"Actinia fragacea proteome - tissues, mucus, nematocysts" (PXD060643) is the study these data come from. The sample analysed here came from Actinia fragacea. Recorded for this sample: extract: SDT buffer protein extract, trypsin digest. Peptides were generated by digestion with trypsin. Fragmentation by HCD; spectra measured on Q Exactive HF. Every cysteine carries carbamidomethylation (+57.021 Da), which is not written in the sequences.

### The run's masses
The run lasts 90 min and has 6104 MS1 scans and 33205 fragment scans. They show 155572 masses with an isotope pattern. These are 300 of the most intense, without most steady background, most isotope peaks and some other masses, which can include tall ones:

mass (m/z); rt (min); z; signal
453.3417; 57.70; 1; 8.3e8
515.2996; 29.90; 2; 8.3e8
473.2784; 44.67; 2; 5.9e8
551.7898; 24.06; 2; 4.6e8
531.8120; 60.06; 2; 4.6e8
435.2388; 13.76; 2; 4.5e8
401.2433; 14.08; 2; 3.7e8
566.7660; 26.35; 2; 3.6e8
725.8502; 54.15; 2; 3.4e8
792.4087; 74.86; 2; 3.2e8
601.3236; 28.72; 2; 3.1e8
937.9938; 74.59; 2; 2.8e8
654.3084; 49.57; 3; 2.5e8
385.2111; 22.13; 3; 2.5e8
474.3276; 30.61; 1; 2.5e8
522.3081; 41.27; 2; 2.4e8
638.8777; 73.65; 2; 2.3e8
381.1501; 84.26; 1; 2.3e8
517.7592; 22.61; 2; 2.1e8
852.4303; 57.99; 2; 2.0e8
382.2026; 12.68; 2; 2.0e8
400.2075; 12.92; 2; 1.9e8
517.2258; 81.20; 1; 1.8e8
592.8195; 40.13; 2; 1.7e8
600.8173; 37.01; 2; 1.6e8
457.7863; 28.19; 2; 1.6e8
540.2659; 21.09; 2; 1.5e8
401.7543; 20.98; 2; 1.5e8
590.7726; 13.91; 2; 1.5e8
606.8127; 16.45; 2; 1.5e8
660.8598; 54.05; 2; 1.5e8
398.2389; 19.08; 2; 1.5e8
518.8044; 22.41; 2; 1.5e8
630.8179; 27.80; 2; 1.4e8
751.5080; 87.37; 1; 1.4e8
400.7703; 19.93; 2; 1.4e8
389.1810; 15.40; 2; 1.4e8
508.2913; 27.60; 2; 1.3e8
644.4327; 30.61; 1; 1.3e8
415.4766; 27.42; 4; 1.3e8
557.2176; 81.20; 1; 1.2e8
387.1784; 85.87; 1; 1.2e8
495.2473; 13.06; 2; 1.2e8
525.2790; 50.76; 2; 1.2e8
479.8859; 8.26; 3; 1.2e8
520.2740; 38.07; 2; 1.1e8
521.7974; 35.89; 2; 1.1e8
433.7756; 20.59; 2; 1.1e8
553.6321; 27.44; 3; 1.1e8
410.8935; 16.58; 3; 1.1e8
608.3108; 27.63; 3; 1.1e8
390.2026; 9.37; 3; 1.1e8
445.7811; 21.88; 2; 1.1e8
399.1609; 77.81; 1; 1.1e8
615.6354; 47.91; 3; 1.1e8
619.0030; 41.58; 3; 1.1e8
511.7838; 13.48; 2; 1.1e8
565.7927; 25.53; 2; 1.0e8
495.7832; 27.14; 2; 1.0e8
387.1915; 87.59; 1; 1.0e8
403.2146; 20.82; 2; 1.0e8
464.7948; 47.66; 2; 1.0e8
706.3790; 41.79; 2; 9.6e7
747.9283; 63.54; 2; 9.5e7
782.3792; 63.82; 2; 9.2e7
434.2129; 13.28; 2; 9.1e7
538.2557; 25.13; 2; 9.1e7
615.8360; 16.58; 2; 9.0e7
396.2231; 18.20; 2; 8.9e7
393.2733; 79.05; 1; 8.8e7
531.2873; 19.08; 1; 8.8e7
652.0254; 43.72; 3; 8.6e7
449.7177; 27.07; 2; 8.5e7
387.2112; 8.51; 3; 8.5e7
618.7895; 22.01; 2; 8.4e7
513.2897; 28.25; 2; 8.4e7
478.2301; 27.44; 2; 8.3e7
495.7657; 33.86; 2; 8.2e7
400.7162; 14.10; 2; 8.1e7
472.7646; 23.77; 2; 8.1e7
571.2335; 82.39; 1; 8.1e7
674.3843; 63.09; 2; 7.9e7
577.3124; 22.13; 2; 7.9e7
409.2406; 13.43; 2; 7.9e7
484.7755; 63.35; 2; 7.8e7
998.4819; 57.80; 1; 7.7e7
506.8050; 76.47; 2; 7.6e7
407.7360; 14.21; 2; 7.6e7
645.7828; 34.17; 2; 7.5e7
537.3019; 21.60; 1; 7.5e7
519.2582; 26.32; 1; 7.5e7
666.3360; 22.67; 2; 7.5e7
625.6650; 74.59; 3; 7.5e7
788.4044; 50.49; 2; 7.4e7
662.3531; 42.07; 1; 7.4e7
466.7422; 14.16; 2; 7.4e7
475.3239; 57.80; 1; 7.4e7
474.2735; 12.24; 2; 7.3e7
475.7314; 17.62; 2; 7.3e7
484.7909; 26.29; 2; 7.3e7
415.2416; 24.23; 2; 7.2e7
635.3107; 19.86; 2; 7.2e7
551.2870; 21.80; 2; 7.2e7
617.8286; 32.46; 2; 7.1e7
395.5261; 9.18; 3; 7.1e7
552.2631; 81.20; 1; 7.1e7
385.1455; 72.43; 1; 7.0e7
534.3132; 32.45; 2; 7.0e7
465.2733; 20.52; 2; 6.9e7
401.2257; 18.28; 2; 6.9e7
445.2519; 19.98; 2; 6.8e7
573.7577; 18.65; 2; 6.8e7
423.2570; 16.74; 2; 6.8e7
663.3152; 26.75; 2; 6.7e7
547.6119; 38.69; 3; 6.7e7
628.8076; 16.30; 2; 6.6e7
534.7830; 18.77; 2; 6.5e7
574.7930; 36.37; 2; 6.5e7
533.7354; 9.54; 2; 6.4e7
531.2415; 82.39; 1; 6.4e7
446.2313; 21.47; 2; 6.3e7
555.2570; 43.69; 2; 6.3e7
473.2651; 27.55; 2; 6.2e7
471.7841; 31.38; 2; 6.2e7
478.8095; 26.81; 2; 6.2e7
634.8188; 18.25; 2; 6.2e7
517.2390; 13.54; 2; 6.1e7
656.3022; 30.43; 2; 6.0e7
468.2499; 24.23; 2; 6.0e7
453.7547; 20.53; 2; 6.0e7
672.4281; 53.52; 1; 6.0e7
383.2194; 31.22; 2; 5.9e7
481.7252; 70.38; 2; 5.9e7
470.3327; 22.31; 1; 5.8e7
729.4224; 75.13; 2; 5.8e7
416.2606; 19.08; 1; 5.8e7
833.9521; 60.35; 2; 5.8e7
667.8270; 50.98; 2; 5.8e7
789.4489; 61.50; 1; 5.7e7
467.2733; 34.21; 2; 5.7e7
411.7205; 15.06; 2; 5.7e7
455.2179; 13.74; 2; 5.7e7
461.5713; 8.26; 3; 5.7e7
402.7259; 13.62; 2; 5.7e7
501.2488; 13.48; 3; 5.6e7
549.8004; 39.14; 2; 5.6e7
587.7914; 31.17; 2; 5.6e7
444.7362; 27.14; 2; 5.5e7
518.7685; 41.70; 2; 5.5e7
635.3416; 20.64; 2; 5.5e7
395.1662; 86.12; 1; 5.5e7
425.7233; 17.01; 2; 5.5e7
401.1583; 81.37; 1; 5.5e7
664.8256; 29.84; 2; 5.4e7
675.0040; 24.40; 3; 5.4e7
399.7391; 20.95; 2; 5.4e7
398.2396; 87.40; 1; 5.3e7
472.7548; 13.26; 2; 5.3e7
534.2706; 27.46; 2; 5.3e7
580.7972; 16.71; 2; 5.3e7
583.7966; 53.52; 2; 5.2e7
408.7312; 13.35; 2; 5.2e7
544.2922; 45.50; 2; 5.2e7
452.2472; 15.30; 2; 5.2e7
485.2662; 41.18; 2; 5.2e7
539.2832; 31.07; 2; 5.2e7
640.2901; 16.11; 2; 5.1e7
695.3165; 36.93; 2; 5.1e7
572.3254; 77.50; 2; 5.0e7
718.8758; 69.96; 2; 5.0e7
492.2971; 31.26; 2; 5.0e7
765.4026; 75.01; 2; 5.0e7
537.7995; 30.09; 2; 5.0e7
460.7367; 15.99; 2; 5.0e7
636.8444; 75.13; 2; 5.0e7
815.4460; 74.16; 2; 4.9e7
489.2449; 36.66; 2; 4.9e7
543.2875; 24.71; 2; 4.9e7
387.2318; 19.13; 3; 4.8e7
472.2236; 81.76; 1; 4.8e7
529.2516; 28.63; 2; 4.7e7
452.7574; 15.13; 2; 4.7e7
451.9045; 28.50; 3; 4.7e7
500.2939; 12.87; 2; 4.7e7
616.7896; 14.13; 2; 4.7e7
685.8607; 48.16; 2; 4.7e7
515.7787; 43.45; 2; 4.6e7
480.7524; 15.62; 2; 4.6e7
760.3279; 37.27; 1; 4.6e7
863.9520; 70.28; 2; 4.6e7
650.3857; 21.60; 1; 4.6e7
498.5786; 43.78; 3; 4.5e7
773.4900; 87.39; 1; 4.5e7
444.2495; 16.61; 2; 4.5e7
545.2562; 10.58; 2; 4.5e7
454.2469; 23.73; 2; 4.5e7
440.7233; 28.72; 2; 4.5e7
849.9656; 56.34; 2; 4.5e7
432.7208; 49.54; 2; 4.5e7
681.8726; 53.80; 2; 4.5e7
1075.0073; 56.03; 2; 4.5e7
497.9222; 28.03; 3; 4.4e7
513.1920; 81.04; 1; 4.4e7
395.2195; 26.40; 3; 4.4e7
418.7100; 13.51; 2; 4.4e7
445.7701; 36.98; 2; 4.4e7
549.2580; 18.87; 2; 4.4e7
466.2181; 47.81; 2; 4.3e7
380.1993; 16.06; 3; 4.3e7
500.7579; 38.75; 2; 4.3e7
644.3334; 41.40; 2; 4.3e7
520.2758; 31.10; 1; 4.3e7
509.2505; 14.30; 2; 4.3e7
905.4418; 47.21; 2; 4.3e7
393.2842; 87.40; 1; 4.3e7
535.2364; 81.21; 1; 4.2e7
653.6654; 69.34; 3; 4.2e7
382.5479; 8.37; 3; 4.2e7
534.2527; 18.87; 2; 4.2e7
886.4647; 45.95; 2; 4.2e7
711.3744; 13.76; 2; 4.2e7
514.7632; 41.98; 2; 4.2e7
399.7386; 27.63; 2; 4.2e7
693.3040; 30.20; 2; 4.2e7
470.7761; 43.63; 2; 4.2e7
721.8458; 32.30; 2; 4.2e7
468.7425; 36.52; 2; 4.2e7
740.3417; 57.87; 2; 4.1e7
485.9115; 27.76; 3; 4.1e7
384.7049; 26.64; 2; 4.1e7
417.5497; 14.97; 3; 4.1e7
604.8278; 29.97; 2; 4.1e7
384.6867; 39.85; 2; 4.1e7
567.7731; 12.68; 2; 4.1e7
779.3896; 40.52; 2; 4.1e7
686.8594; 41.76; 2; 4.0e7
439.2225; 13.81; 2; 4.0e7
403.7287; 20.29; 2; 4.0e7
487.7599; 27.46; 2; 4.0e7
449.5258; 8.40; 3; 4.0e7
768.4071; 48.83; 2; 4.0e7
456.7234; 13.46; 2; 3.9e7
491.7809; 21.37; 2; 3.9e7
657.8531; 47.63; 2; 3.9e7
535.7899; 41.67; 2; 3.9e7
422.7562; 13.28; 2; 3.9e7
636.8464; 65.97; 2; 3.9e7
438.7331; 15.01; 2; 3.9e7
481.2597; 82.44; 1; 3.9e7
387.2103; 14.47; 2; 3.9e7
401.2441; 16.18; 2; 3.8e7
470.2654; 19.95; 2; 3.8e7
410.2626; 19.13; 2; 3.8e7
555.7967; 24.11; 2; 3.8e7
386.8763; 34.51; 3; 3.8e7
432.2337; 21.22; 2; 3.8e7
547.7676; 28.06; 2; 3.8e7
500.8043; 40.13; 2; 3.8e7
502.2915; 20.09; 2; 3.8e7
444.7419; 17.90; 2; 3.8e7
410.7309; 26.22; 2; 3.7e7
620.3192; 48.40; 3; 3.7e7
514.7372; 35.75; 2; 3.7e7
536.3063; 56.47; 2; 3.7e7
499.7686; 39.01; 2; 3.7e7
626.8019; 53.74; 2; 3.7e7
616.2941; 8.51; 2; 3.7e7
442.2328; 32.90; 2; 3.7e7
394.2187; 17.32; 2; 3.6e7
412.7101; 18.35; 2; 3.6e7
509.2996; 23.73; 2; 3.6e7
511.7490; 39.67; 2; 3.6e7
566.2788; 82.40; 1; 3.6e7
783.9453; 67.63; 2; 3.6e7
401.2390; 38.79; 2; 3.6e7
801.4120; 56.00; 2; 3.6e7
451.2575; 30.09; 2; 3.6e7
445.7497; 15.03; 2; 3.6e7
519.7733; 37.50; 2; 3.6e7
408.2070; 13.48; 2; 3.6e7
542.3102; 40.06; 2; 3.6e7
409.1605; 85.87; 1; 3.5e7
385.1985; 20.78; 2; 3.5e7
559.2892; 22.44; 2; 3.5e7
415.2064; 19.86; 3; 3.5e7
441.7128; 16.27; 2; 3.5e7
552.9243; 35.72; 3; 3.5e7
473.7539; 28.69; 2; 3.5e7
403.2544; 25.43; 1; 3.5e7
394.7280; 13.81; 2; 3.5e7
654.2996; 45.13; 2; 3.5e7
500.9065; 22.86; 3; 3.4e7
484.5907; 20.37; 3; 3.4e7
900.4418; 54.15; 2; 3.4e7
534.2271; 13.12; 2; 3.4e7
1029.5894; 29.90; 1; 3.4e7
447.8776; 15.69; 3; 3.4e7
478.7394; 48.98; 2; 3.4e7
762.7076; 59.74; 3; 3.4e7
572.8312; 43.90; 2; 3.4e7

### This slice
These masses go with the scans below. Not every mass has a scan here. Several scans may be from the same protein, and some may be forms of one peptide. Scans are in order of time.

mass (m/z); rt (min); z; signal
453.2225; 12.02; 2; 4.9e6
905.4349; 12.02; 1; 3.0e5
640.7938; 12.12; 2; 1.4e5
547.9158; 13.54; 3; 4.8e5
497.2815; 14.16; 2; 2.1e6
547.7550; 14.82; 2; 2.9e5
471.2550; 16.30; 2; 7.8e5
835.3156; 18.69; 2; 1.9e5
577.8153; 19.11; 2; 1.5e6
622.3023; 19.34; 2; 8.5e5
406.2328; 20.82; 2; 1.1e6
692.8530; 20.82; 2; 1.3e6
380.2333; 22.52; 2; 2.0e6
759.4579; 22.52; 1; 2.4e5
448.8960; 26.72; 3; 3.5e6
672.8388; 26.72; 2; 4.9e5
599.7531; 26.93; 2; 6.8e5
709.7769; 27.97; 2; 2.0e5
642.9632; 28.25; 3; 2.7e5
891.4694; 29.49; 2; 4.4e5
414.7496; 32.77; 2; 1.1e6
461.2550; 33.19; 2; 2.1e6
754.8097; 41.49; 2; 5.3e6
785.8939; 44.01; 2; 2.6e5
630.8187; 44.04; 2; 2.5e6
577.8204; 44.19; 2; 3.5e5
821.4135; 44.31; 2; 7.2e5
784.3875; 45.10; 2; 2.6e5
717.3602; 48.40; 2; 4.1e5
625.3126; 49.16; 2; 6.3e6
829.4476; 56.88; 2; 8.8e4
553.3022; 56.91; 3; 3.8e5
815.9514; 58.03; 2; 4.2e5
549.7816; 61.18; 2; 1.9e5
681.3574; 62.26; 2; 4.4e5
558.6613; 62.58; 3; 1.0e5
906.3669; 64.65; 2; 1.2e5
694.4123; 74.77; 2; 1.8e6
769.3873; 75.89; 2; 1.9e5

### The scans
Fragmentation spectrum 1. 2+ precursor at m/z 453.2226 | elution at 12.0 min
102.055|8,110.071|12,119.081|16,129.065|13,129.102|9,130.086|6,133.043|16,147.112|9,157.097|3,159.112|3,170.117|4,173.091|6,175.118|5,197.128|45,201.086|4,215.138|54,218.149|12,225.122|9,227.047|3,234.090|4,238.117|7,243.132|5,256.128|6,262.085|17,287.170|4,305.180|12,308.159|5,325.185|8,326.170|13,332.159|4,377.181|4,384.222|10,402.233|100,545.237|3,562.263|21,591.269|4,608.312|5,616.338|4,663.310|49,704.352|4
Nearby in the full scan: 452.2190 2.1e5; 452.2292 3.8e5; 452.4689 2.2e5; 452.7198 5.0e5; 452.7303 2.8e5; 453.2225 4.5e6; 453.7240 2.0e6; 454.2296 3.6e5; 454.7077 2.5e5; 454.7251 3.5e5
Sequence: EITCPSAK, probability 98%
Peak labels:
ion	m/z
y1	147.112
y2	218.149
y3	305.180
y4	402.233
y5	562.263
y6	663.310
y6^2	332.159
b2	243.132
y1-H2O	129.102
y1-NH3	130.086
y3-H2O	287.170
y4-H2O	384.222
y5-NH3	545.237
b2-H2O	225.122
b3-H2O	326.170
a1	102.055
a2	215.138
TC-CO internal	234.090
PSA-H2O internal	238.117
PSA internal	256.128
TC internal	262.085
immonium C(cam)	133.043

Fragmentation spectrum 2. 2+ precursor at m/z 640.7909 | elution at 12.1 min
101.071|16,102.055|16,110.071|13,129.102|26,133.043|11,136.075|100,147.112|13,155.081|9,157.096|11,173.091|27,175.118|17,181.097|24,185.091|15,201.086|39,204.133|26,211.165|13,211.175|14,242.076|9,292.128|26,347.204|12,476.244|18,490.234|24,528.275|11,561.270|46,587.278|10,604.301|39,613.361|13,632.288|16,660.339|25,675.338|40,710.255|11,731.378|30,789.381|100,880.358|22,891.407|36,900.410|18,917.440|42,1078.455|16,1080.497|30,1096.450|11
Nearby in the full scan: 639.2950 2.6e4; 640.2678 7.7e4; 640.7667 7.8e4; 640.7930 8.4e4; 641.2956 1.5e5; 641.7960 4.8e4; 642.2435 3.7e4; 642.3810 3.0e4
Sequence: AEYQNAQETAR, probability 90%
Peak labels:
ion	m/z
y1	175.118
y3	347.204
y4	476.244
y5	604.301
y6	675.338
y7	789.381
y8	917.440
y9	1080.497
b2	201.086
y5-NH3	587.278
y8-NH3	900.410
a2	173.091
YQ internal	292.128
immonium Q	101.071
immonium E	102.055
immonium Y	136.075

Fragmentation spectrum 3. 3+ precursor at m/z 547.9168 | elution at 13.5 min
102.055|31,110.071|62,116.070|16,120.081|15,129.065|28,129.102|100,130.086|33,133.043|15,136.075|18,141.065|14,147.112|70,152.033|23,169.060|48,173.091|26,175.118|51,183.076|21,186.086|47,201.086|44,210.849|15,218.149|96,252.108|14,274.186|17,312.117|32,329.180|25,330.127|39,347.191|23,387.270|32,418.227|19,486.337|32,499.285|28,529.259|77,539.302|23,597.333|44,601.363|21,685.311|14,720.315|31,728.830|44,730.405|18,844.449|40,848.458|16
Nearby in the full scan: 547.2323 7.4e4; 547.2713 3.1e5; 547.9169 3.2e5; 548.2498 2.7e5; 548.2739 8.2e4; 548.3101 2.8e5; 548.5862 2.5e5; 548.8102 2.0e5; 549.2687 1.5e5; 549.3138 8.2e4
Sequence: GQSNCNHNEDVIVR, probability 99%
Peak labels:
ion	m/z
y1	175.118
y2	274.186
y3	387.270
y4	486.337
y5	601.363
y6	730.405
y7	844.449
y11^2	685.311
y12^2	728.830
b2	186.086
y12-NH3^2	720.315
b2-NH3	169.060
immonium E	102.055
immonium H	110.071
immonium C(cam)	133.043

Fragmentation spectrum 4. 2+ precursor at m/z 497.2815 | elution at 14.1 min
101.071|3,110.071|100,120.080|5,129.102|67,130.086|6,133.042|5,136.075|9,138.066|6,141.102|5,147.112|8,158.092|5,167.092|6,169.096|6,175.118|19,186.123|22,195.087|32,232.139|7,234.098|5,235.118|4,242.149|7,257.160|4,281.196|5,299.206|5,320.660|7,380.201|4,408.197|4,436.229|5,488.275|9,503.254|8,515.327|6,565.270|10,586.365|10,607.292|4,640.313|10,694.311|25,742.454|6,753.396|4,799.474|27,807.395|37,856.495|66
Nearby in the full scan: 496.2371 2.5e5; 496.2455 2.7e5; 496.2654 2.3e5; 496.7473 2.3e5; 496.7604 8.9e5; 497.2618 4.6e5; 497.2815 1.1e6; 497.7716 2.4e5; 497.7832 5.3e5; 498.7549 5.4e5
Sequence: HGGGVAGAIVR, probability 99%
Peak labels:
ion	m/z
y1	175.118
y5	515.327
y6	586.365
y8	742.454
y9	799.474
y10	856.495
b2	195.087
b5	408.197
b8	607.292
y1-NH3	158.092
y2-NH3	257.160
b3-H2O	234.098
a2	167.092
a5	380.201
precursor-H2O^2	488.275
GAI internal	242.149
immonium H	110.071

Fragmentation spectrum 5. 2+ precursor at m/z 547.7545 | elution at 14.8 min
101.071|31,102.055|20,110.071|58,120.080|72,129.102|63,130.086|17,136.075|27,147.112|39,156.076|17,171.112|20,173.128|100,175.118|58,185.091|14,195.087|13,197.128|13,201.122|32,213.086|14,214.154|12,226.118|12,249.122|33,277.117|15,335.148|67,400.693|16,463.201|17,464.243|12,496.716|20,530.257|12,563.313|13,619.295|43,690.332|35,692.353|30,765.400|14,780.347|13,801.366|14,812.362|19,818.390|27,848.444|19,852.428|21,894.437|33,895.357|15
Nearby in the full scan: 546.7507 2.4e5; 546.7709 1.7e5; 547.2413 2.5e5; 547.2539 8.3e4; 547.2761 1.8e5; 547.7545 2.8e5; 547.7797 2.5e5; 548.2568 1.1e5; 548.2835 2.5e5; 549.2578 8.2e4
Sequence: FEQAGVCQR, probability 99%
Peak labels:
ion	m/z
y1	175.118
y3	463.201
y5	619.295
y6	690.332
y7	818.390
b2	277.117
y7-NH3	801.366
a2	249.122
immonium Q	101.071
immonium E	102.055
immonium F	120.080

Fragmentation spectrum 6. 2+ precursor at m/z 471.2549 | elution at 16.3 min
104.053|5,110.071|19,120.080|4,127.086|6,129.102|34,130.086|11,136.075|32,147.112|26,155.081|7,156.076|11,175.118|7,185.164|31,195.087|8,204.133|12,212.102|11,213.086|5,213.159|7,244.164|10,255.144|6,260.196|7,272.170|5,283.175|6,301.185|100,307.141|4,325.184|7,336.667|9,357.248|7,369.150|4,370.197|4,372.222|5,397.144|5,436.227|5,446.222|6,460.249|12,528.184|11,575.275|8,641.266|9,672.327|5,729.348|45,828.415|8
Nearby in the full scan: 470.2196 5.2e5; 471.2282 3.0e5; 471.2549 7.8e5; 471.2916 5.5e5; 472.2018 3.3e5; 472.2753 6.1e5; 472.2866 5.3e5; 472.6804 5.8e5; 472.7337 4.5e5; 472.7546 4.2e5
Sequence: IVGPDTSPR, probability 99%
Peak labels:
ion	m/z
y1	175.118
y2	272.170
y4	460.249
y5	575.275
y6	672.327
y6^2	336.667
y7	729.348
y8	828.415
b2	213.159
y2-NH3	255.144
a2	185.164

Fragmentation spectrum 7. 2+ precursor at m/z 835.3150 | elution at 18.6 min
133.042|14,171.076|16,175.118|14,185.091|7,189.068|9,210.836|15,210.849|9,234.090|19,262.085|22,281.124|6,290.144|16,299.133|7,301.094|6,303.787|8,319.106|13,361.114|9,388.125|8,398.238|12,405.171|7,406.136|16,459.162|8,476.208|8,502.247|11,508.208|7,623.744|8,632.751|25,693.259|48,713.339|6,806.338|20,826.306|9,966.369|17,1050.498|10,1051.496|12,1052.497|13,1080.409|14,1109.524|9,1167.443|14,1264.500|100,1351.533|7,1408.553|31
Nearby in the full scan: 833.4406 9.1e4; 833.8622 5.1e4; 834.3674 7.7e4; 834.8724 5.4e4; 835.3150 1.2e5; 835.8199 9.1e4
Sequence: CTGSPSNCIGCADDR, probability 99%
Peak labels:
ion	m/z
y1	175.118
y2	290.144
y3	405.171
y4	476.208
y6	693.259
y7	806.338
y8	966.369
y9	1080.409
y10	1167.443
y11	1264.500
y11^2	632.751
y12	1351.533
y13	1408.553
b2	262.085
b3	319.106
b4	406.136
y11-H2O^2	623.744
b3-H2O	301.094
b4-H2O	388.125
a1	133.042
a2	234.090
precursor-H2O^2	826.306
SP internal	185.091
PSN-H2O internal	281.124
PSN internal	299.133
PSNC internal	459.162

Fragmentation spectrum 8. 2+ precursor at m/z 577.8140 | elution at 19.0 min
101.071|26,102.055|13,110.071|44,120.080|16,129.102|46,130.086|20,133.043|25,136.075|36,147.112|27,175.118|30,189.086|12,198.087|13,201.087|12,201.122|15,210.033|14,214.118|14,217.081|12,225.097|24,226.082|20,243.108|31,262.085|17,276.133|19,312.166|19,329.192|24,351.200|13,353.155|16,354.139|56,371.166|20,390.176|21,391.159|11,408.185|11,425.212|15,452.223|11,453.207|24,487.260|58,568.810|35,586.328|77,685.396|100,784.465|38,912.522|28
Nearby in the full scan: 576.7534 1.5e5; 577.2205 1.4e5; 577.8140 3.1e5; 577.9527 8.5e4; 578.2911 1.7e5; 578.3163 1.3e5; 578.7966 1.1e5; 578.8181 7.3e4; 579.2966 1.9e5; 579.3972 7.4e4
Sequence: QNQVVVGTPGR, probability 99%
Peak labels:
ion	m/z
y1	175.118
y3	329.192
y5	487.260
y6	586.328
y7	685.396
y8	784.465
y9	912.522
b2	243.108
b3	371.166
y3-NH3	312.166
b2-H2O	225.097
b2-NH3	226.082
b3-H2O	353.155
b3-NH3	354.139
b4-H2O	452.223
b4-NH3	453.207
a1	101.071
precursor-H2O^2	568.810

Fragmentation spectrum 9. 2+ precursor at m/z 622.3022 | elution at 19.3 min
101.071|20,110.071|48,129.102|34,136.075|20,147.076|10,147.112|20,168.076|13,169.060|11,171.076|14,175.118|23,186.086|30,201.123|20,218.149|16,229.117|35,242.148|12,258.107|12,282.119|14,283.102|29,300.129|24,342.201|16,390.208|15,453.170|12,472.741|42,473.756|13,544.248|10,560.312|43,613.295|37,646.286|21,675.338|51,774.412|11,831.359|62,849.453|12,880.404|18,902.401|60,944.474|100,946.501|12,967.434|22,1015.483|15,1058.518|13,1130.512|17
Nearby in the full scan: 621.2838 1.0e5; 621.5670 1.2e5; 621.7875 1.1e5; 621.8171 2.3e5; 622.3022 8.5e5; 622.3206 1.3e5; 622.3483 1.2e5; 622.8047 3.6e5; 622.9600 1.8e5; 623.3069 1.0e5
Sequence: IDIAGQNQGGDR, probability 99%
Peak labels:
ion	m/z
y1	175.118
y6	646.286
y8	831.359
y9	902.401
y10	1015.483
y11	1130.512
b2	229.117
b3	342.201
b9-NH3	880.404
a2	201.123
precursor-H2O^2	613.295
IAG internal	242.148
GQN internal	300.129
immonium Q	101.071

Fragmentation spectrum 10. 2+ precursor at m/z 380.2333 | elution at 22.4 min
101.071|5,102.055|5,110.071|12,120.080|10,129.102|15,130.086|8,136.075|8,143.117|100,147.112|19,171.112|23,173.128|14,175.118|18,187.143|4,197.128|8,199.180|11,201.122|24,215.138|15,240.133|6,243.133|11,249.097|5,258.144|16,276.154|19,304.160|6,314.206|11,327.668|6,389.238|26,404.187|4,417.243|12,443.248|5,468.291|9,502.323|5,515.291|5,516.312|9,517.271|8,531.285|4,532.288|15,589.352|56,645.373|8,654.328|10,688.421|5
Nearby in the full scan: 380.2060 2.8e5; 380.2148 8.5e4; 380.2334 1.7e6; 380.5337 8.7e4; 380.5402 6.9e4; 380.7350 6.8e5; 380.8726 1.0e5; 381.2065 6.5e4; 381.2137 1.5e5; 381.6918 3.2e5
Sequence: AVSILEK, probability 99%
Peak labels:
ion	m/z
y1	147.112
y2	276.154
y3	389.238
y4	502.323
y5	589.352
y6	688.421
b2	171.112
b3	258.144
y1-H2O	129.102
y1-NH3	130.086
b3-H2O	240.133
a2	143.117
SI-CO internal	173.128
SI internal	201.122
LE-CO internal	215.138
LE internal	243.133
SIL internal	314.206
SILE internal	443.248
immonium E	102.055

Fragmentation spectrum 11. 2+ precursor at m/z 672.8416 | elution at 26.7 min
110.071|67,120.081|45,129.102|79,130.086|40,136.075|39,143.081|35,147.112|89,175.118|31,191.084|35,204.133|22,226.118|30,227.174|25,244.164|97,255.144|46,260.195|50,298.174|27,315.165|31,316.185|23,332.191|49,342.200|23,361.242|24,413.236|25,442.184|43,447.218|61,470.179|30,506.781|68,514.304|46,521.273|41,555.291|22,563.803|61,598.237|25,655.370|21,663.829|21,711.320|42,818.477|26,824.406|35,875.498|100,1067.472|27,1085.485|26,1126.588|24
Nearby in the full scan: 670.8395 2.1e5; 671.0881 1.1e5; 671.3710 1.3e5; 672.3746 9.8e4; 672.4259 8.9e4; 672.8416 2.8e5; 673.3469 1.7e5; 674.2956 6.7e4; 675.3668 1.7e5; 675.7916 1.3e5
Sequence: SMGGHGALICTLK, probability 99%
Peak labels:
ion	m/z
y1	147.112
y2	260.195
y3	361.242
y4	521.273
y7	818.477
y8	875.498
y9^2	506.781
y11	1126.588
y11^2	563.803
b5	470.179
b7	598.237
b8	711.320
b9	824.406
b11	1085.485
y1-H2O	129.102
y1-NH3	130.086
y11-NH3^2	555.291
b11-H2O	1067.472
a2	191.084
a5	442.184
precursor-H2O^2	663.829
LI internal	227.174
immonium H	110.071

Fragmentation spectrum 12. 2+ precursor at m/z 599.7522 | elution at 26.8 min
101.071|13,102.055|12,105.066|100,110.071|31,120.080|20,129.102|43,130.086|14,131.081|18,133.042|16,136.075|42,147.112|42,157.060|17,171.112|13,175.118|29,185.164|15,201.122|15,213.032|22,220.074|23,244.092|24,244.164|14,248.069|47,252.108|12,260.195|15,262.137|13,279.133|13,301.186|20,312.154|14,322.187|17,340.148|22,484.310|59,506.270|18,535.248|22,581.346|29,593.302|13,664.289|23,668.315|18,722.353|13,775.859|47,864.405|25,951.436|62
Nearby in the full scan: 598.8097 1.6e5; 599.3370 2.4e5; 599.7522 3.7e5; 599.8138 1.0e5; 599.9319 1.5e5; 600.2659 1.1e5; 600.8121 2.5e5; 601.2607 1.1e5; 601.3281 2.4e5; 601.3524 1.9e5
Sequence: SCSSIESWDK, probability 99%
Peak labels:
ion	m/z
y1	147.112
y2	262.137
y4	535.248
y5	664.289
y7	864.405
y8	951.436
b2	248.069
y1-H2O	129.102
y1-NH3	130.086
a2	220.074
immonium E	102.055
immonium C(cam)	133.042

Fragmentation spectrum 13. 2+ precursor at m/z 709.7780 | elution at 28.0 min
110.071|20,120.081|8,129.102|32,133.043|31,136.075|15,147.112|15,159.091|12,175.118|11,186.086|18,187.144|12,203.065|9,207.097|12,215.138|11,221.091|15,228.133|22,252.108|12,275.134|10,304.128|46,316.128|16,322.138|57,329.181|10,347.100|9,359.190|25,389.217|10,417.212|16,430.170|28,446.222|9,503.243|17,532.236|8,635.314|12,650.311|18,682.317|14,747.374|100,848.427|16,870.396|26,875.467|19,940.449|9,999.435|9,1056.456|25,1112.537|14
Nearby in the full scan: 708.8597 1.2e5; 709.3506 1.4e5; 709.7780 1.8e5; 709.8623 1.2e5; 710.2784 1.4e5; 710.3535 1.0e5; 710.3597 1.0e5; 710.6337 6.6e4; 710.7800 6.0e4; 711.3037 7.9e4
Sequence: SDCGEGYFGSPDK, probability 99%
Peak labels:
ion	m/z
y1	147.112
y3	359.190
y4	446.222
y5	503.243
y6	650.311
y8	870.396
y9	999.435
y10	1056.456
b2	203.065
y1-H2O	129.102
CGE internal	347.100
immonium F	120.081
immonium C(cam)	133.043
immonium Y	136.075

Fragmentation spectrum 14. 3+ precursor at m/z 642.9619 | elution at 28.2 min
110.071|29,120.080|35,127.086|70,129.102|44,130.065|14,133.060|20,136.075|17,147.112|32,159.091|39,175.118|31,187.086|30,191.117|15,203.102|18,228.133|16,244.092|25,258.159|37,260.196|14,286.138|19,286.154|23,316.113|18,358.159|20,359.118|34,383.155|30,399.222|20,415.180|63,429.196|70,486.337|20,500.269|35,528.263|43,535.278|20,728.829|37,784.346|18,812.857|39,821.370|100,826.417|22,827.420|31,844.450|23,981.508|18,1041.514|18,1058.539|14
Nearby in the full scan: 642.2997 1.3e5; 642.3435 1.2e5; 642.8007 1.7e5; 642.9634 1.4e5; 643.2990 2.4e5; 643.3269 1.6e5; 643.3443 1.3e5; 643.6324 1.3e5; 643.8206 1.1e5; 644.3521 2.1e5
Compared with scan 3, this peptide measures about 285.14 Da heavier. The peaks in common include scan 3's y1, y4, y7 and y12^2.
Sequence: VWGQSNCNHNEDVIVR, probability 90%
Peak labels:
ion	m/z
y1	175.118
y4	486.337
y7	844.450
y8	981.508
y12^2	728.829
y14^2	821.370
b2	286.154
y7-NH3	827.420
y13-NH3^2	784.346
y14-NH3^2	812.857
a2	258.159
NED internal	359.118
immonium H	110.071
immonium W	159.091

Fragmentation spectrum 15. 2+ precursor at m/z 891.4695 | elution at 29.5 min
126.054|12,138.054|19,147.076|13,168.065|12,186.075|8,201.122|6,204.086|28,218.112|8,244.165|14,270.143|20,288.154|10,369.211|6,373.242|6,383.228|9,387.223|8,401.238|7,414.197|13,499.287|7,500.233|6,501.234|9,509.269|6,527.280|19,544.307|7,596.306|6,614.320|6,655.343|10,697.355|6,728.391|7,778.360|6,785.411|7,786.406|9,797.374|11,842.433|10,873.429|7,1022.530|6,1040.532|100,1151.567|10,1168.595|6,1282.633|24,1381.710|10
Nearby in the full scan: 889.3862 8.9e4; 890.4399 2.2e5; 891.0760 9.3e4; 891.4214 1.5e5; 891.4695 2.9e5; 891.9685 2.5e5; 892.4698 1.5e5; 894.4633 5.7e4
Sequence: LSSIVNQPTGGPSTAQPK, probability 99%
Peak labels:
ion	m/z
y2	244.165
y5	544.307
y7	728.391
y8	785.411
y9	842.433
y11	1040.532
y12	1168.595
y13	1282.633
y14	1381.710
b2	201.122
b3	288.154
b4	401.238
y5-NH3	527.280
y11-H2O	1022.530
y12-NH3	1151.567
b3-H2O	270.143
b4-H2O	383.228
a4	373.242
SSIV internal	387.223

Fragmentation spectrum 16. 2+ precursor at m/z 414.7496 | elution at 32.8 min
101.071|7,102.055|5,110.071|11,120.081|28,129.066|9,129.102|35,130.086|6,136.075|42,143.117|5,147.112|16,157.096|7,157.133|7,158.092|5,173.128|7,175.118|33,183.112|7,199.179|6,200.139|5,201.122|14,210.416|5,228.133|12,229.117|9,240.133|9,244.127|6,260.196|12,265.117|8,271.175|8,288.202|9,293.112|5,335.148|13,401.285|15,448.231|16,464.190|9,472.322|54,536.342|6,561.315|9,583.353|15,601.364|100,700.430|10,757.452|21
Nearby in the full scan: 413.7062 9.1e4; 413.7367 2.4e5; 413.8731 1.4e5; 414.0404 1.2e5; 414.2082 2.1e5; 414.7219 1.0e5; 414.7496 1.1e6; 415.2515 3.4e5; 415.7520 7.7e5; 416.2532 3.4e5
Sequence: AGVEALIR, probability 99%
Peak labels:
ion	m/z
y1	175.118
y2	288.202
y3	401.285
y4	472.322
y5	601.364
y6	700.430
y7	757.452
b2	129.066
b3	228.133
y1-NH3	158.092
y2-NH3	271.175
y5-H2O	583.353
a2	101.071
a3	200.139
GV-CO internal	129.102
GV internal	157.096
VE-CO internal	201.122
VE internal	229.117
immonium E	102.055

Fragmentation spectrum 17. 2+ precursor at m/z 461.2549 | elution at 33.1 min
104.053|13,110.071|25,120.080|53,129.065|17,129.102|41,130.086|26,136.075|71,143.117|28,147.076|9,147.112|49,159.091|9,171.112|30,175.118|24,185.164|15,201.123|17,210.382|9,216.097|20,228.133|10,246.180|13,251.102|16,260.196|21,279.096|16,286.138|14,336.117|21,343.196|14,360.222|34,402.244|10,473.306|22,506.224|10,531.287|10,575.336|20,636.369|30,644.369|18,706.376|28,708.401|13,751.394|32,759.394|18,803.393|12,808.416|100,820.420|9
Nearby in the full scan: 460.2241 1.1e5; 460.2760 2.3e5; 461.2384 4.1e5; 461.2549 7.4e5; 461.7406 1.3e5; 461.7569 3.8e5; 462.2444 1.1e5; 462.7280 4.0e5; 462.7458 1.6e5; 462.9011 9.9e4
Sequence: LGDYLNVK, probability 99%
Peak labels:
ion	m/z
y1	147.112
y2	246.180
y3	360.222
y4	473.306
y5	636.369
y6	751.394
y7	808.416
b2	171.112
b3	286.138
y1-H2O	129.102
y1-NH3	130.086
y3-NH3	343.196
a2	143.117
LN internal	228.133
DY-CO internal	251.102
DY internal	279.096
GDY internal	336.117
DYLN internal	506.224
immonium Y	136.075

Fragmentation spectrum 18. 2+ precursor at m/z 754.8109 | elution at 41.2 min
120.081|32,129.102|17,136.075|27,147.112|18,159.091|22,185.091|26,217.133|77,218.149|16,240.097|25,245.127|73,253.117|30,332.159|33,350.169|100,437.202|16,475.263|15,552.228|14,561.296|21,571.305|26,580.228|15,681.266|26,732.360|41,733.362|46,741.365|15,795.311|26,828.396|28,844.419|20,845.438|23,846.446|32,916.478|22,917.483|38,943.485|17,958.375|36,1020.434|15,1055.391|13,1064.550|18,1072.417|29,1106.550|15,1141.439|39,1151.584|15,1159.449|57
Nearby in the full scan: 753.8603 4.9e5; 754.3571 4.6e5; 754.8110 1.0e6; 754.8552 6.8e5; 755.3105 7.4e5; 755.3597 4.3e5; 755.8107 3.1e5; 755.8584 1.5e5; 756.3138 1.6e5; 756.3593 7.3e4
Sequence: no reliable match

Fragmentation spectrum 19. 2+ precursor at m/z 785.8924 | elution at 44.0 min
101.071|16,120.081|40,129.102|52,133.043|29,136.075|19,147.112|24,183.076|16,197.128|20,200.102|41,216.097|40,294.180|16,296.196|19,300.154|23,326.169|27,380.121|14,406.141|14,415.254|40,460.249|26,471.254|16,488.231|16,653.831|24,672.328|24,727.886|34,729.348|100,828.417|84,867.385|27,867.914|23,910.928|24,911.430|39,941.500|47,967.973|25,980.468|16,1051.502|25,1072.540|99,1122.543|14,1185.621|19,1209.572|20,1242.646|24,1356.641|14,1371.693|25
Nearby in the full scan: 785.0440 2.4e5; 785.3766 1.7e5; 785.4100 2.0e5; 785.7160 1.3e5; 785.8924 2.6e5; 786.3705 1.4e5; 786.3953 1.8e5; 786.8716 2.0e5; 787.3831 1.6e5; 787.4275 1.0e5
Relative to scan 6, the neutral mass is about 629.27 Da heavier. The peaks in common include that scan's y4, y6, y7 and y8.
Sequence: AQEGIMIVGPDTSPR, probability 99%
Peak labels:
ion	m/z
y4	460.249
y6	672.328
y7	729.348
y8	828.417
y9	941.500
y9^2	471.254
y10	1072.540
y11	1185.621
y12	1242.646
y13	1371.693
b2	200.102
b2-NH3	183.076
EGI internal	300.154
immonium Q	101.071

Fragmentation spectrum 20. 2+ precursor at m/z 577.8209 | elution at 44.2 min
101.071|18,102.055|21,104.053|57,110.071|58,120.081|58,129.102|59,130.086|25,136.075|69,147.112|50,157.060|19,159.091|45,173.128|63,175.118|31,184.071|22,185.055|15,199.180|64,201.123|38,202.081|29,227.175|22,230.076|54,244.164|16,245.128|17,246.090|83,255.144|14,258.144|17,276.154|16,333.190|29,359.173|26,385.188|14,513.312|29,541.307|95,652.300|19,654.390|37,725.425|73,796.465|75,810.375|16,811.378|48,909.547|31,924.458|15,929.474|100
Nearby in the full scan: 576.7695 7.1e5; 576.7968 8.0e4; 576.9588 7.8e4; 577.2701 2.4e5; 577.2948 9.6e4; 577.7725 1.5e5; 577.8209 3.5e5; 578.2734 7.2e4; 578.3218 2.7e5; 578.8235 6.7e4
Sequence: MNLAALPTAPR, probability 99%
Peak labels:
ion	m/z
y1	175.118
y5	541.307
y6	654.390
y7	725.425
y8	796.465
y9	909.547
b2	246.090
b3	359.173
y2-NH3	255.144
immonium M	104.053

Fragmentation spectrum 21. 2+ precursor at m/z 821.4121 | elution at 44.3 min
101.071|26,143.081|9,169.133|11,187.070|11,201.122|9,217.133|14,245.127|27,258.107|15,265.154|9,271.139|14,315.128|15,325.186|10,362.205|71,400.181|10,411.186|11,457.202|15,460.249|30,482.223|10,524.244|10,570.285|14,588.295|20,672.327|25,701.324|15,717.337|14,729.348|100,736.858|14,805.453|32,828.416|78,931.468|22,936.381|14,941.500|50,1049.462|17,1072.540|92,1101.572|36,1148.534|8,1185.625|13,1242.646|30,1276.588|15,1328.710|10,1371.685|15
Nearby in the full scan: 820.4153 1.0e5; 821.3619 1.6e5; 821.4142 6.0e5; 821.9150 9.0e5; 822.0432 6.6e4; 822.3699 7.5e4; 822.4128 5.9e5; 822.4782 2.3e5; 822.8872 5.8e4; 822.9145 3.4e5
Relative to scan 19, the neutral mass is about 71.04 Da heavier. Recurring here: that scan's y6, y7, y8, y9, y10, y11, y12 and y13. Moved by the same mass: that scan's b2 to 271.139 (b3 here).
Sequence: AAQEGIMIVGPDTSPR, probability 99%
Peak labels:
ion	m/z
y4	460.249
y6	672.327
y7	729.348
y8	828.416
y9	941.500
y10	1072.540
y11	1185.625
y12	1242.646
y13	1371.685
b2	143.081
b3	271.139
b4	400.181
b5	457.202
b6	570.285
b7	701.324
EG internal	187.070
QE internal	258.107
QEG internal	315.128
immonium Q	101.071

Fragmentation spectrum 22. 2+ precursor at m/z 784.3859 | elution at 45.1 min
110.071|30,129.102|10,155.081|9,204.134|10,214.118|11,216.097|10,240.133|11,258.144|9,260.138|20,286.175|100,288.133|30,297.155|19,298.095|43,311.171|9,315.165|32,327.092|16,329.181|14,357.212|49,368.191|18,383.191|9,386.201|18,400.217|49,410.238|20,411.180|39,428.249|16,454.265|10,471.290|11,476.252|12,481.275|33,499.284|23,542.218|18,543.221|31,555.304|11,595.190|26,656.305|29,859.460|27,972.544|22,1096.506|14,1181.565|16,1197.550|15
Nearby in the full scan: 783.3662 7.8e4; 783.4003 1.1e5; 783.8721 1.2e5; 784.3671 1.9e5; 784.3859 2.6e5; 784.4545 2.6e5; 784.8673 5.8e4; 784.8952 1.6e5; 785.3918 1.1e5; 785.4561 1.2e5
Sequence: LSGLTCTEQNFIGK, probability 85% or anything else, probability 15%
Peak labels:
ion	m/z
y2	204.134
y9	1096.506
y10	1197.550
b3	258.144
y1-H2O	129.102
b3-H2O	240.133
b5-H2O	454.265

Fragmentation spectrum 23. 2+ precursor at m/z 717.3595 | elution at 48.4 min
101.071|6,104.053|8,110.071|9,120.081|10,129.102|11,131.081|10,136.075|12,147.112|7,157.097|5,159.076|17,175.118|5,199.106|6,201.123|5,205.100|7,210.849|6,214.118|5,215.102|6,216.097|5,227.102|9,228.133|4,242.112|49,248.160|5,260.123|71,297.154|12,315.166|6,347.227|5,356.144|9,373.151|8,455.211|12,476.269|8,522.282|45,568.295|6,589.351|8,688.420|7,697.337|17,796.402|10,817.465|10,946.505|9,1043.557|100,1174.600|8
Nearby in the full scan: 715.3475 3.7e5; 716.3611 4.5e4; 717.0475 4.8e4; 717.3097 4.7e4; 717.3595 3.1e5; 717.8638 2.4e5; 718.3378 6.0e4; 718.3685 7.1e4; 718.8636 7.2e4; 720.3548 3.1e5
Sequence: SATMPEEVLEVTK, probability 99%
Peak labels:
ion	m/z
y1	147.112
y2	248.160
y3	347.227
y4	476.269
y5	589.351
y6	688.420
y7	817.465
y8	946.505
y9	1043.557
y9^2	522.282
y10	1174.600
b2	159.076
b3	260.123
y1-H2O	129.102
b3-H2O	242.112
b4-H2O	373.151
a2	131.081
PE-CO internal	199.106
VT internal	201.123
PE internal	227.102
PEE internal	356.144
PEEV internal	455.211
PEEVL internal	568.295
PEEVLE internal	697.337
immonium M	104.053

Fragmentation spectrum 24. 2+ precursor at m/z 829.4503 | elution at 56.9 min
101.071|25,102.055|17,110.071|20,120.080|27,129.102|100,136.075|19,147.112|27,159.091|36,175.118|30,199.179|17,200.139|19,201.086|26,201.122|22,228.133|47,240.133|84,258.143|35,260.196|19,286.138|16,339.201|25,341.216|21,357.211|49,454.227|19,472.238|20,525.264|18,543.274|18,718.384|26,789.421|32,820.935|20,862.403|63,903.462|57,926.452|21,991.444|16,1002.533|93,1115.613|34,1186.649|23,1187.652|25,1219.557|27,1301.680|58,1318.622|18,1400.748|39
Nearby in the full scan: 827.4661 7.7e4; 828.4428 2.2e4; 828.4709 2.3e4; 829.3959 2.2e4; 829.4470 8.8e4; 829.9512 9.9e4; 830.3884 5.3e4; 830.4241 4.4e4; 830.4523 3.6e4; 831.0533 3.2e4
Sequence: EKVDAIVNAANSWLK, probability 99%
Peak labels:
ion	m/z
y1	147.112
y2	260.196
y6	718.384
y7	789.421
y8	903.462
y9	1002.533
y10	1115.613
y11	1186.649
y12	1301.680
y13	1400.748
b2	258.143
b3	357.211
b4	472.238
b5	543.274
y1-H2O	129.102
b2-H2O	240.133
b3-H2O	339.201
b4-H2O	454.227
b5-H2O	525.264
a1	102.055
precursor-NH3^2	820.935
VDA internal	286.138
immonium W	159.091
y11+i	1187.652

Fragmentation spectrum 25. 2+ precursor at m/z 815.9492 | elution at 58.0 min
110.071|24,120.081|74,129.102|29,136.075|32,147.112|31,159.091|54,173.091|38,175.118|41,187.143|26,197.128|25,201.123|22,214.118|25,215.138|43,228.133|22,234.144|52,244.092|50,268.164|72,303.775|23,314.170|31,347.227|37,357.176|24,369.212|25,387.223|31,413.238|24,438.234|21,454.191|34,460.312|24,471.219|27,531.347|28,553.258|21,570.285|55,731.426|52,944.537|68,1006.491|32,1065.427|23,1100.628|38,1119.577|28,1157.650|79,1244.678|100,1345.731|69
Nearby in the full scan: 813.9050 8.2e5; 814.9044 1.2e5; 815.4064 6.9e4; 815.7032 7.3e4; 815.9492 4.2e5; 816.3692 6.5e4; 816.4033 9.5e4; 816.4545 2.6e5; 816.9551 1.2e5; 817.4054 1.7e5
Sequence: ATITSGGVNVAEALISK, probability 99%
Peak labels:
ion	m/z
y1	147.112
y2	234.144
y3	347.227
y4	460.312
y5	531.347
y7	731.426
y9	944.537
y11	1100.628
y12	1157.650
y13	1244.678
y14	1345.731
b2	173.091
b4	387.223
y1-H2O	129.102
b3-H2O	268.164
b4-H2O	369.212
b7-H2O	570.285
TI-CO internal	187.143
TI-H2O internal	197.128
IS internal	201.123
VN internal	214.118
TI internal	215.138
EAL internal	314.170

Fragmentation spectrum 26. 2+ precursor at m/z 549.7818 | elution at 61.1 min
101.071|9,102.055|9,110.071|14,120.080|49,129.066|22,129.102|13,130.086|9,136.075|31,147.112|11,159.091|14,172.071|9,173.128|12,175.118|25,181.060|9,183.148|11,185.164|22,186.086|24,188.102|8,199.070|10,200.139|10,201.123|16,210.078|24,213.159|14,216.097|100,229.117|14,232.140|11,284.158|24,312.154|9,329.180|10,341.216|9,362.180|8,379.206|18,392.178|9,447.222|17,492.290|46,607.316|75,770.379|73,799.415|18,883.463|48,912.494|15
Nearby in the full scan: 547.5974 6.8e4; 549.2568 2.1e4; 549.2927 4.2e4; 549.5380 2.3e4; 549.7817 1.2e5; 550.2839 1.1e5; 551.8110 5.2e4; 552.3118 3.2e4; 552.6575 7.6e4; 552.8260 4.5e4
Sequence: TNLYDLFGR, probability 99%
Peak labels:
ion	m/z
y1	175.118
y2	232.140
y3	379.206
y4	492.290
y5	607.316
y6	770.379
y7	883.463
b2	216.097
b3	329.180
y3-NH3	362.180
b2-NH3	199.070
b3-NH3	312.154
a2	188.102
DL-CO internal	201.123
DL internal	229.117
LYD internal	392.178
immonium F	120.080
immonium Y	136.075

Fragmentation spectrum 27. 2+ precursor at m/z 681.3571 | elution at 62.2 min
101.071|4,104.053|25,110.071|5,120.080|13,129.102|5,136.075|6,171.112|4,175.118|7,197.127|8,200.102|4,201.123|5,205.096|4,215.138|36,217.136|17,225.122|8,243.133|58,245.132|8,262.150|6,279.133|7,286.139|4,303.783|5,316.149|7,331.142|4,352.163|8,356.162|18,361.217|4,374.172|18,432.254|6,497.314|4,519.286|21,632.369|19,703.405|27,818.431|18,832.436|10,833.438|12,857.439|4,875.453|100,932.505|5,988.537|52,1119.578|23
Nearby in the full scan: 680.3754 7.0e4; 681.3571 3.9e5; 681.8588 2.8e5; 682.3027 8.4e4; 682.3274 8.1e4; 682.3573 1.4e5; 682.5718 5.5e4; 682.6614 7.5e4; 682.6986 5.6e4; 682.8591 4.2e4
Sequence: ELMLGDALSAVSR, probability 99%
Peak labels:
ion	m/z
y1	175.118
y2	262.150
y3	361.217
y4	432.254
y5	519.286
y6	632.369
y7	703.405
y8	818.431
y9	875.453
y10	988.537
y11	1119.578
b2	243.133
b3	374.172
y9-H2O	857.439
b2-H2O	225.122
b3-H2O	356.162
a2	215.138
LG internal	171.112
LS internal	201.123
LM-CO internal	217.136
LM internal	245.132
LGD internal	286.139
immonium M	104.053

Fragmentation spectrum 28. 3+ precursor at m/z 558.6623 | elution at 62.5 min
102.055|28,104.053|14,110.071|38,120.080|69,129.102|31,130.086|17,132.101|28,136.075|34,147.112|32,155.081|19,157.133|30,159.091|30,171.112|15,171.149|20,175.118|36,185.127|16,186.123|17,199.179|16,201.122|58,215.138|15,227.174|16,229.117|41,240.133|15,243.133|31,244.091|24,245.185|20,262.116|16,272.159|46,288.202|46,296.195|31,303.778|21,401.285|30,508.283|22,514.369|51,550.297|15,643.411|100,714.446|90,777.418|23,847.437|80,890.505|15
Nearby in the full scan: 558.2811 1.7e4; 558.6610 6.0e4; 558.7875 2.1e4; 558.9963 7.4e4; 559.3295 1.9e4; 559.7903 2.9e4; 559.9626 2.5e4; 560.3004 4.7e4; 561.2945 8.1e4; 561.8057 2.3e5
Sequence: GSIIHPAGNIAELLLR, probability 99%
Peak labels:
ion	m/z
y1	175.118
y2	288.202
y3	401.285
y4	514.369
y5	643.411
y6	714.446
b5	508.283
b9	847.437
b3-H2O	240.133
immonium E	102.055
immonium H	110.071

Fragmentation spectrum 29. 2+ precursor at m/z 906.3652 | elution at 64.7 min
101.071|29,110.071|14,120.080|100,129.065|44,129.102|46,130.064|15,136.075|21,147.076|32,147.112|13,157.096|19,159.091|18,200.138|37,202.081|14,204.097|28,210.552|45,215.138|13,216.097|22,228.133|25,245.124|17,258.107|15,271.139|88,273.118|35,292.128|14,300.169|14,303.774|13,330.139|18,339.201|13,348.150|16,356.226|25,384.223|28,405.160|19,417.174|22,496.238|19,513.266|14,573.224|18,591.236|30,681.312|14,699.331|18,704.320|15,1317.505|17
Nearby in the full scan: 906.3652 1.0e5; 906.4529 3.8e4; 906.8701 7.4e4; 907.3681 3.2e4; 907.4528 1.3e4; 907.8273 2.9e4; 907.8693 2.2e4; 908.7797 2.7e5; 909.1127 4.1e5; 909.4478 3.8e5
Sequence: GVNIEGEDDSWDFGSGAG, probability 99%
Peak labels:
ion	m/z
y2	147.076
y3	204.097
y5	348.150
b2	157.096
b3	271.139
b4	384.223
b5	513.266
b7	699.331
y2-H2O	129.065
y4-H2O	273.118
y5-H2O	330.139
b5-NH3	496.238
b7-H2O	681.312
a2	129.102
a4	356.226
NI-CO internal	200.138
GSG internal	202.081
SGA internal	216.097
NI internal	228.133
FGS internal	292.128
immonium F	120.080
immonium W	159.091

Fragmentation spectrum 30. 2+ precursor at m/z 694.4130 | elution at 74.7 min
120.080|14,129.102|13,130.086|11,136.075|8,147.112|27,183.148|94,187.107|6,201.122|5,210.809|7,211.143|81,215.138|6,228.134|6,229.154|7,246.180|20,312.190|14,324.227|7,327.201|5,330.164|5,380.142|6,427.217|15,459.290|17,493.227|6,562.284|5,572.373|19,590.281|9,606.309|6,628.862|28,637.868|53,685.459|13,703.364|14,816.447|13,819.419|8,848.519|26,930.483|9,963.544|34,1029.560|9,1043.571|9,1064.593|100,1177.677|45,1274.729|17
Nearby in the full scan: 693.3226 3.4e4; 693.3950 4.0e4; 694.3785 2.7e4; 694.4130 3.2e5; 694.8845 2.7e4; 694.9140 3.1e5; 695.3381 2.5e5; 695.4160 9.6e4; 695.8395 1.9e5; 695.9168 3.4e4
Sequence: IPLTDYILNVVK, probability 99%
Peak labels:
ion	m/z
y1	147.112
y2	246.180
y4	459.290
y5	572.373
y6	685.459
y7	848.519
y8	963.544
y9	1064.593
y10	1177.677
y11	1274.729
y11^2	637.868
b2	211.143
b3	324.227
b6	703.364
b7	816.447
b9	1043.571
y1-H2O	129.102
y1-NH3	130.086
y2-NH3	229.154
y11-H2O^2	628.862
a2	183.148
LT internal	215.138
LN internal	228.134
PLT internal	312.190
LNV internal	327.201
LTD internal	330.164
TDY internal	380.142
PLTD internal	427.217
LTDY internal	493.227
PLTDY internal	590.281
immonium Y	136.075

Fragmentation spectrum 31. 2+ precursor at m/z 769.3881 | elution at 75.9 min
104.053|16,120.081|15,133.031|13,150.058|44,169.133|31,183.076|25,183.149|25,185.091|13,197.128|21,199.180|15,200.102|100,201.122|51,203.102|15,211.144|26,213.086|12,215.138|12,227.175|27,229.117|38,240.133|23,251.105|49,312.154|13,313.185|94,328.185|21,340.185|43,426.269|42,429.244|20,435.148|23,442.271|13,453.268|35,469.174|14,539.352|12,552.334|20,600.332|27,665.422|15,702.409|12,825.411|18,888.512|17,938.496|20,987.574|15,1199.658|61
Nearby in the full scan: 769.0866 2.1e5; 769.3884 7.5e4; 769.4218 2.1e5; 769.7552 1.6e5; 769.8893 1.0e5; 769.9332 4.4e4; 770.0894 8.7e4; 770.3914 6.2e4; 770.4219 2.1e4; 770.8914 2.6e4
Sequence: no peptide assigned

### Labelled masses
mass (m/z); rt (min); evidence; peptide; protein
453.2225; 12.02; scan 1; EITCPSAK; Uncharacterized protein LOC116293444 (A0A6P8HNW0)
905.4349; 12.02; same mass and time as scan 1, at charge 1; EITCPSAK; Uncharacterized protein LOC116293444 (A0A6P8HNW0)
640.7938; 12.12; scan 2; AEYQNAQETAR; Staphylococcal nuclease domain-containing protein 1 (A0A6P8HJE2)
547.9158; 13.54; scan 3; GQSNCNHNEDVIVR; Deleted in malignant brain tumors 1 protein-like (A0A6P8IDD0)
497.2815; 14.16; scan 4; HGGGVAGAIVR; Uncharacterized protein LOC116306030 (A0A6P8IXT6)
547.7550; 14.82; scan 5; FEQAGVCQR; Deleted in malignant brain tumors 1 protein-like (A0A6P8IDD0)
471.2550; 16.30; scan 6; IVGPDTSPR; S-formylglutathione hydrolase (A0A6P8IPS6)
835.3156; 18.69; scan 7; CTGSPSNCIGCADDR; Deleted in malignant brain tumors 1 protein-like (A0A6P8IDD0)
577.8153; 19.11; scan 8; QNQVVVGTPGR; RNA helicase (A0A6P8HNP3)
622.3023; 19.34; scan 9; IDIAGQNQGGDR; Eukaryotic translation initiation factor 4B-like isoform X1 (A0A6P8I5I8)
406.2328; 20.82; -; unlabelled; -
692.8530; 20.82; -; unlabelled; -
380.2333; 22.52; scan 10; AVSILEK; RNA helicase (A0A6P8HNP3)
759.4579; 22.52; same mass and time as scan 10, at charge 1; AVSILEK; RNA helicase (A0A6P8HNP3)
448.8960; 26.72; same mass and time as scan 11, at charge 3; SMGGHGALICTLK; S-formylglutathione hydrolase (A0A6P8IPS6)
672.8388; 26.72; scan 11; SMGGHGALICTLK; S-formylglutathione hydrolase (A0A6P8IPS6)
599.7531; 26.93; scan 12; SCSSIESWDK; Uncharacterized protein LOC116293444 (A0A6P8HNW0)
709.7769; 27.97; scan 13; SDCGEGYFGSPDK; Deleted in malignant brain tumors 1 protein-like (A0A6P8IDD0)
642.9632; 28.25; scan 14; VWGQSNCNHNEDVIVR; Deleted in malignant brain tumors 1 protein-like (A0A6P8IDD0)
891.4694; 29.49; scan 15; LSSIVNQPTGGPSTAQPK; HECT-type E3 ubiquitin transferase (A0A6P8J272)
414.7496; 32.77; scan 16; AGVEALIR; 2,4-dienoyl-CoA reductase, mitochondrial-like (A0A6P8IB98)
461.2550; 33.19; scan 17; LGDYLNVK; RNA helicase (A0A6P8HNP3)
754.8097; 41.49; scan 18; unlabelled; -
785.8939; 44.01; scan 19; AQEGIMIVGPDTSPR; S-formylglutathione hydrolase (A0A6P8IPS6)
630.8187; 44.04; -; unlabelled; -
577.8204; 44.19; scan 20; MNLAALPTAPR; Eukaryotic translation initiation factor 4B-like isoform X1 (A0A6P8I5I8)
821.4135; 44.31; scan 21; AAQEGIMIVGPDTSPR; S-formylglutathione hydrolase (A0A6P8IPS6)
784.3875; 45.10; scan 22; LSGLTCTEQNFIGK; S-formylglutathione hydrolase (A0A6P8IPS6)
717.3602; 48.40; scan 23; SATMPEEVLEVTK; RNA helicase (A0A6P8HNP3)
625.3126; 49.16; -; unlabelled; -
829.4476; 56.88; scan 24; EKVDAIVNAANSWLK; Uncharacterized protein LOC116306030 (A0A6P8IXT6)
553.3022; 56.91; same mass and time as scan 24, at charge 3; EKVDAIVNAANSWLK; Uncharacterized protein LOC116306030 (A0A6P8IXT6)
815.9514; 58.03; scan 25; ATITSGGVNVAEALISK; Staphylococcal nuclease domain-containing protein 1 (A0A6P8HJE2)
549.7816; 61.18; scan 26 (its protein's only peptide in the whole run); TNLYDLFGR; Uncharacterized protein LOC116308747 (A0A6P8J5U4) (rests on one peptide)
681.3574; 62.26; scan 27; ELMLGDALSAVSR; Deleted in malignant brain tumors 1 protein-like (A0A6P8IDD0)
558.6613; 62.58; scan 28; GSIIHPAGNIAELLLR; Staphylococcal nuclease domain-containing protein 1 (A0A6P8HJE2)
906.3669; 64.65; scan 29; GVNIEGEDDSWDFGSGAG; S-formylglutathione hydrolase (A0A6P8IPS6)
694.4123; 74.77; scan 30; IPLTDYILNVVK; HECT-type E3 ubiquitin transferase (A0A6P8J272)
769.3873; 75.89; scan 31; unlabelled; -

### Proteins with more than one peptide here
- Scans 1 and 12: 2 peptides of Uncharacterized protein LOC116293444 (LOC116293444, A0A6P8HNW0, Actinia tenebrosa). These scans cover residues 26-35 and 42-49 of its 136 residues.
- Scans 2, 25 and 28: 3 peptides of Staphylococcal nuclease domain-containing protein 1 (LOC116289914, A0A6P8HJE2, Actinia tenebrosa). These scans cover residues 263-278, 428-444 and 859-869 of its 894 residues.
- Scans 3, 5, 7, 13, 14 and 27: 6 peptides of Deleted in malignant brain tumors 1 protein-like (LOC116299620, A0A6P8IDD0, Actinia tenebrosa). These scans cover residues 172-184, 292-304, 317-331, 736-751 and 1214-1222 of its 1963 residues.
- Scans 4 and 24: 2 peptides of Uncharacterized protein LOC116306030 (LOC116306030, A0A6P8IXT6, Actinia tenebrosa). These scans cover residues 67-92 of its 244 residues.
- Scans 6, 11, 19, 21, 22 and 29: 6 peptides of S-formylglutathione hydrolase (LOC116303122, A0A6P8IPS6, Actinia tenebrosa). These scans cover residues 51-64, 71-104 and 149-161 of its 281 residues.
- Scans 8, 10, 17 and 23: 4 peptides of RNA helicase (LOC116293930, A0A6P8HNP3, Actinia tenebrosa). These scans cover residues 93-99, 129-136, 157-167 and 219-231 of its 412 residues.
- Scans 9 and 20: 2 peptides of Eukaryotic translation initiation factor 4B-like isoform X1 (LOC116299322, A0A6P8I5I8, Actinia tenebrosa). These scans cover residues 72-82 and 171-182 of its 777 residues.
- Scans 15 and 30: 2 peptides of HECT-type E3 ubiquitin transferase (LOC116307541, A0A6P8J272, Actinia tenebrosa). These scans cover residues 836-847 and 2288-2305 of its 4415 residues.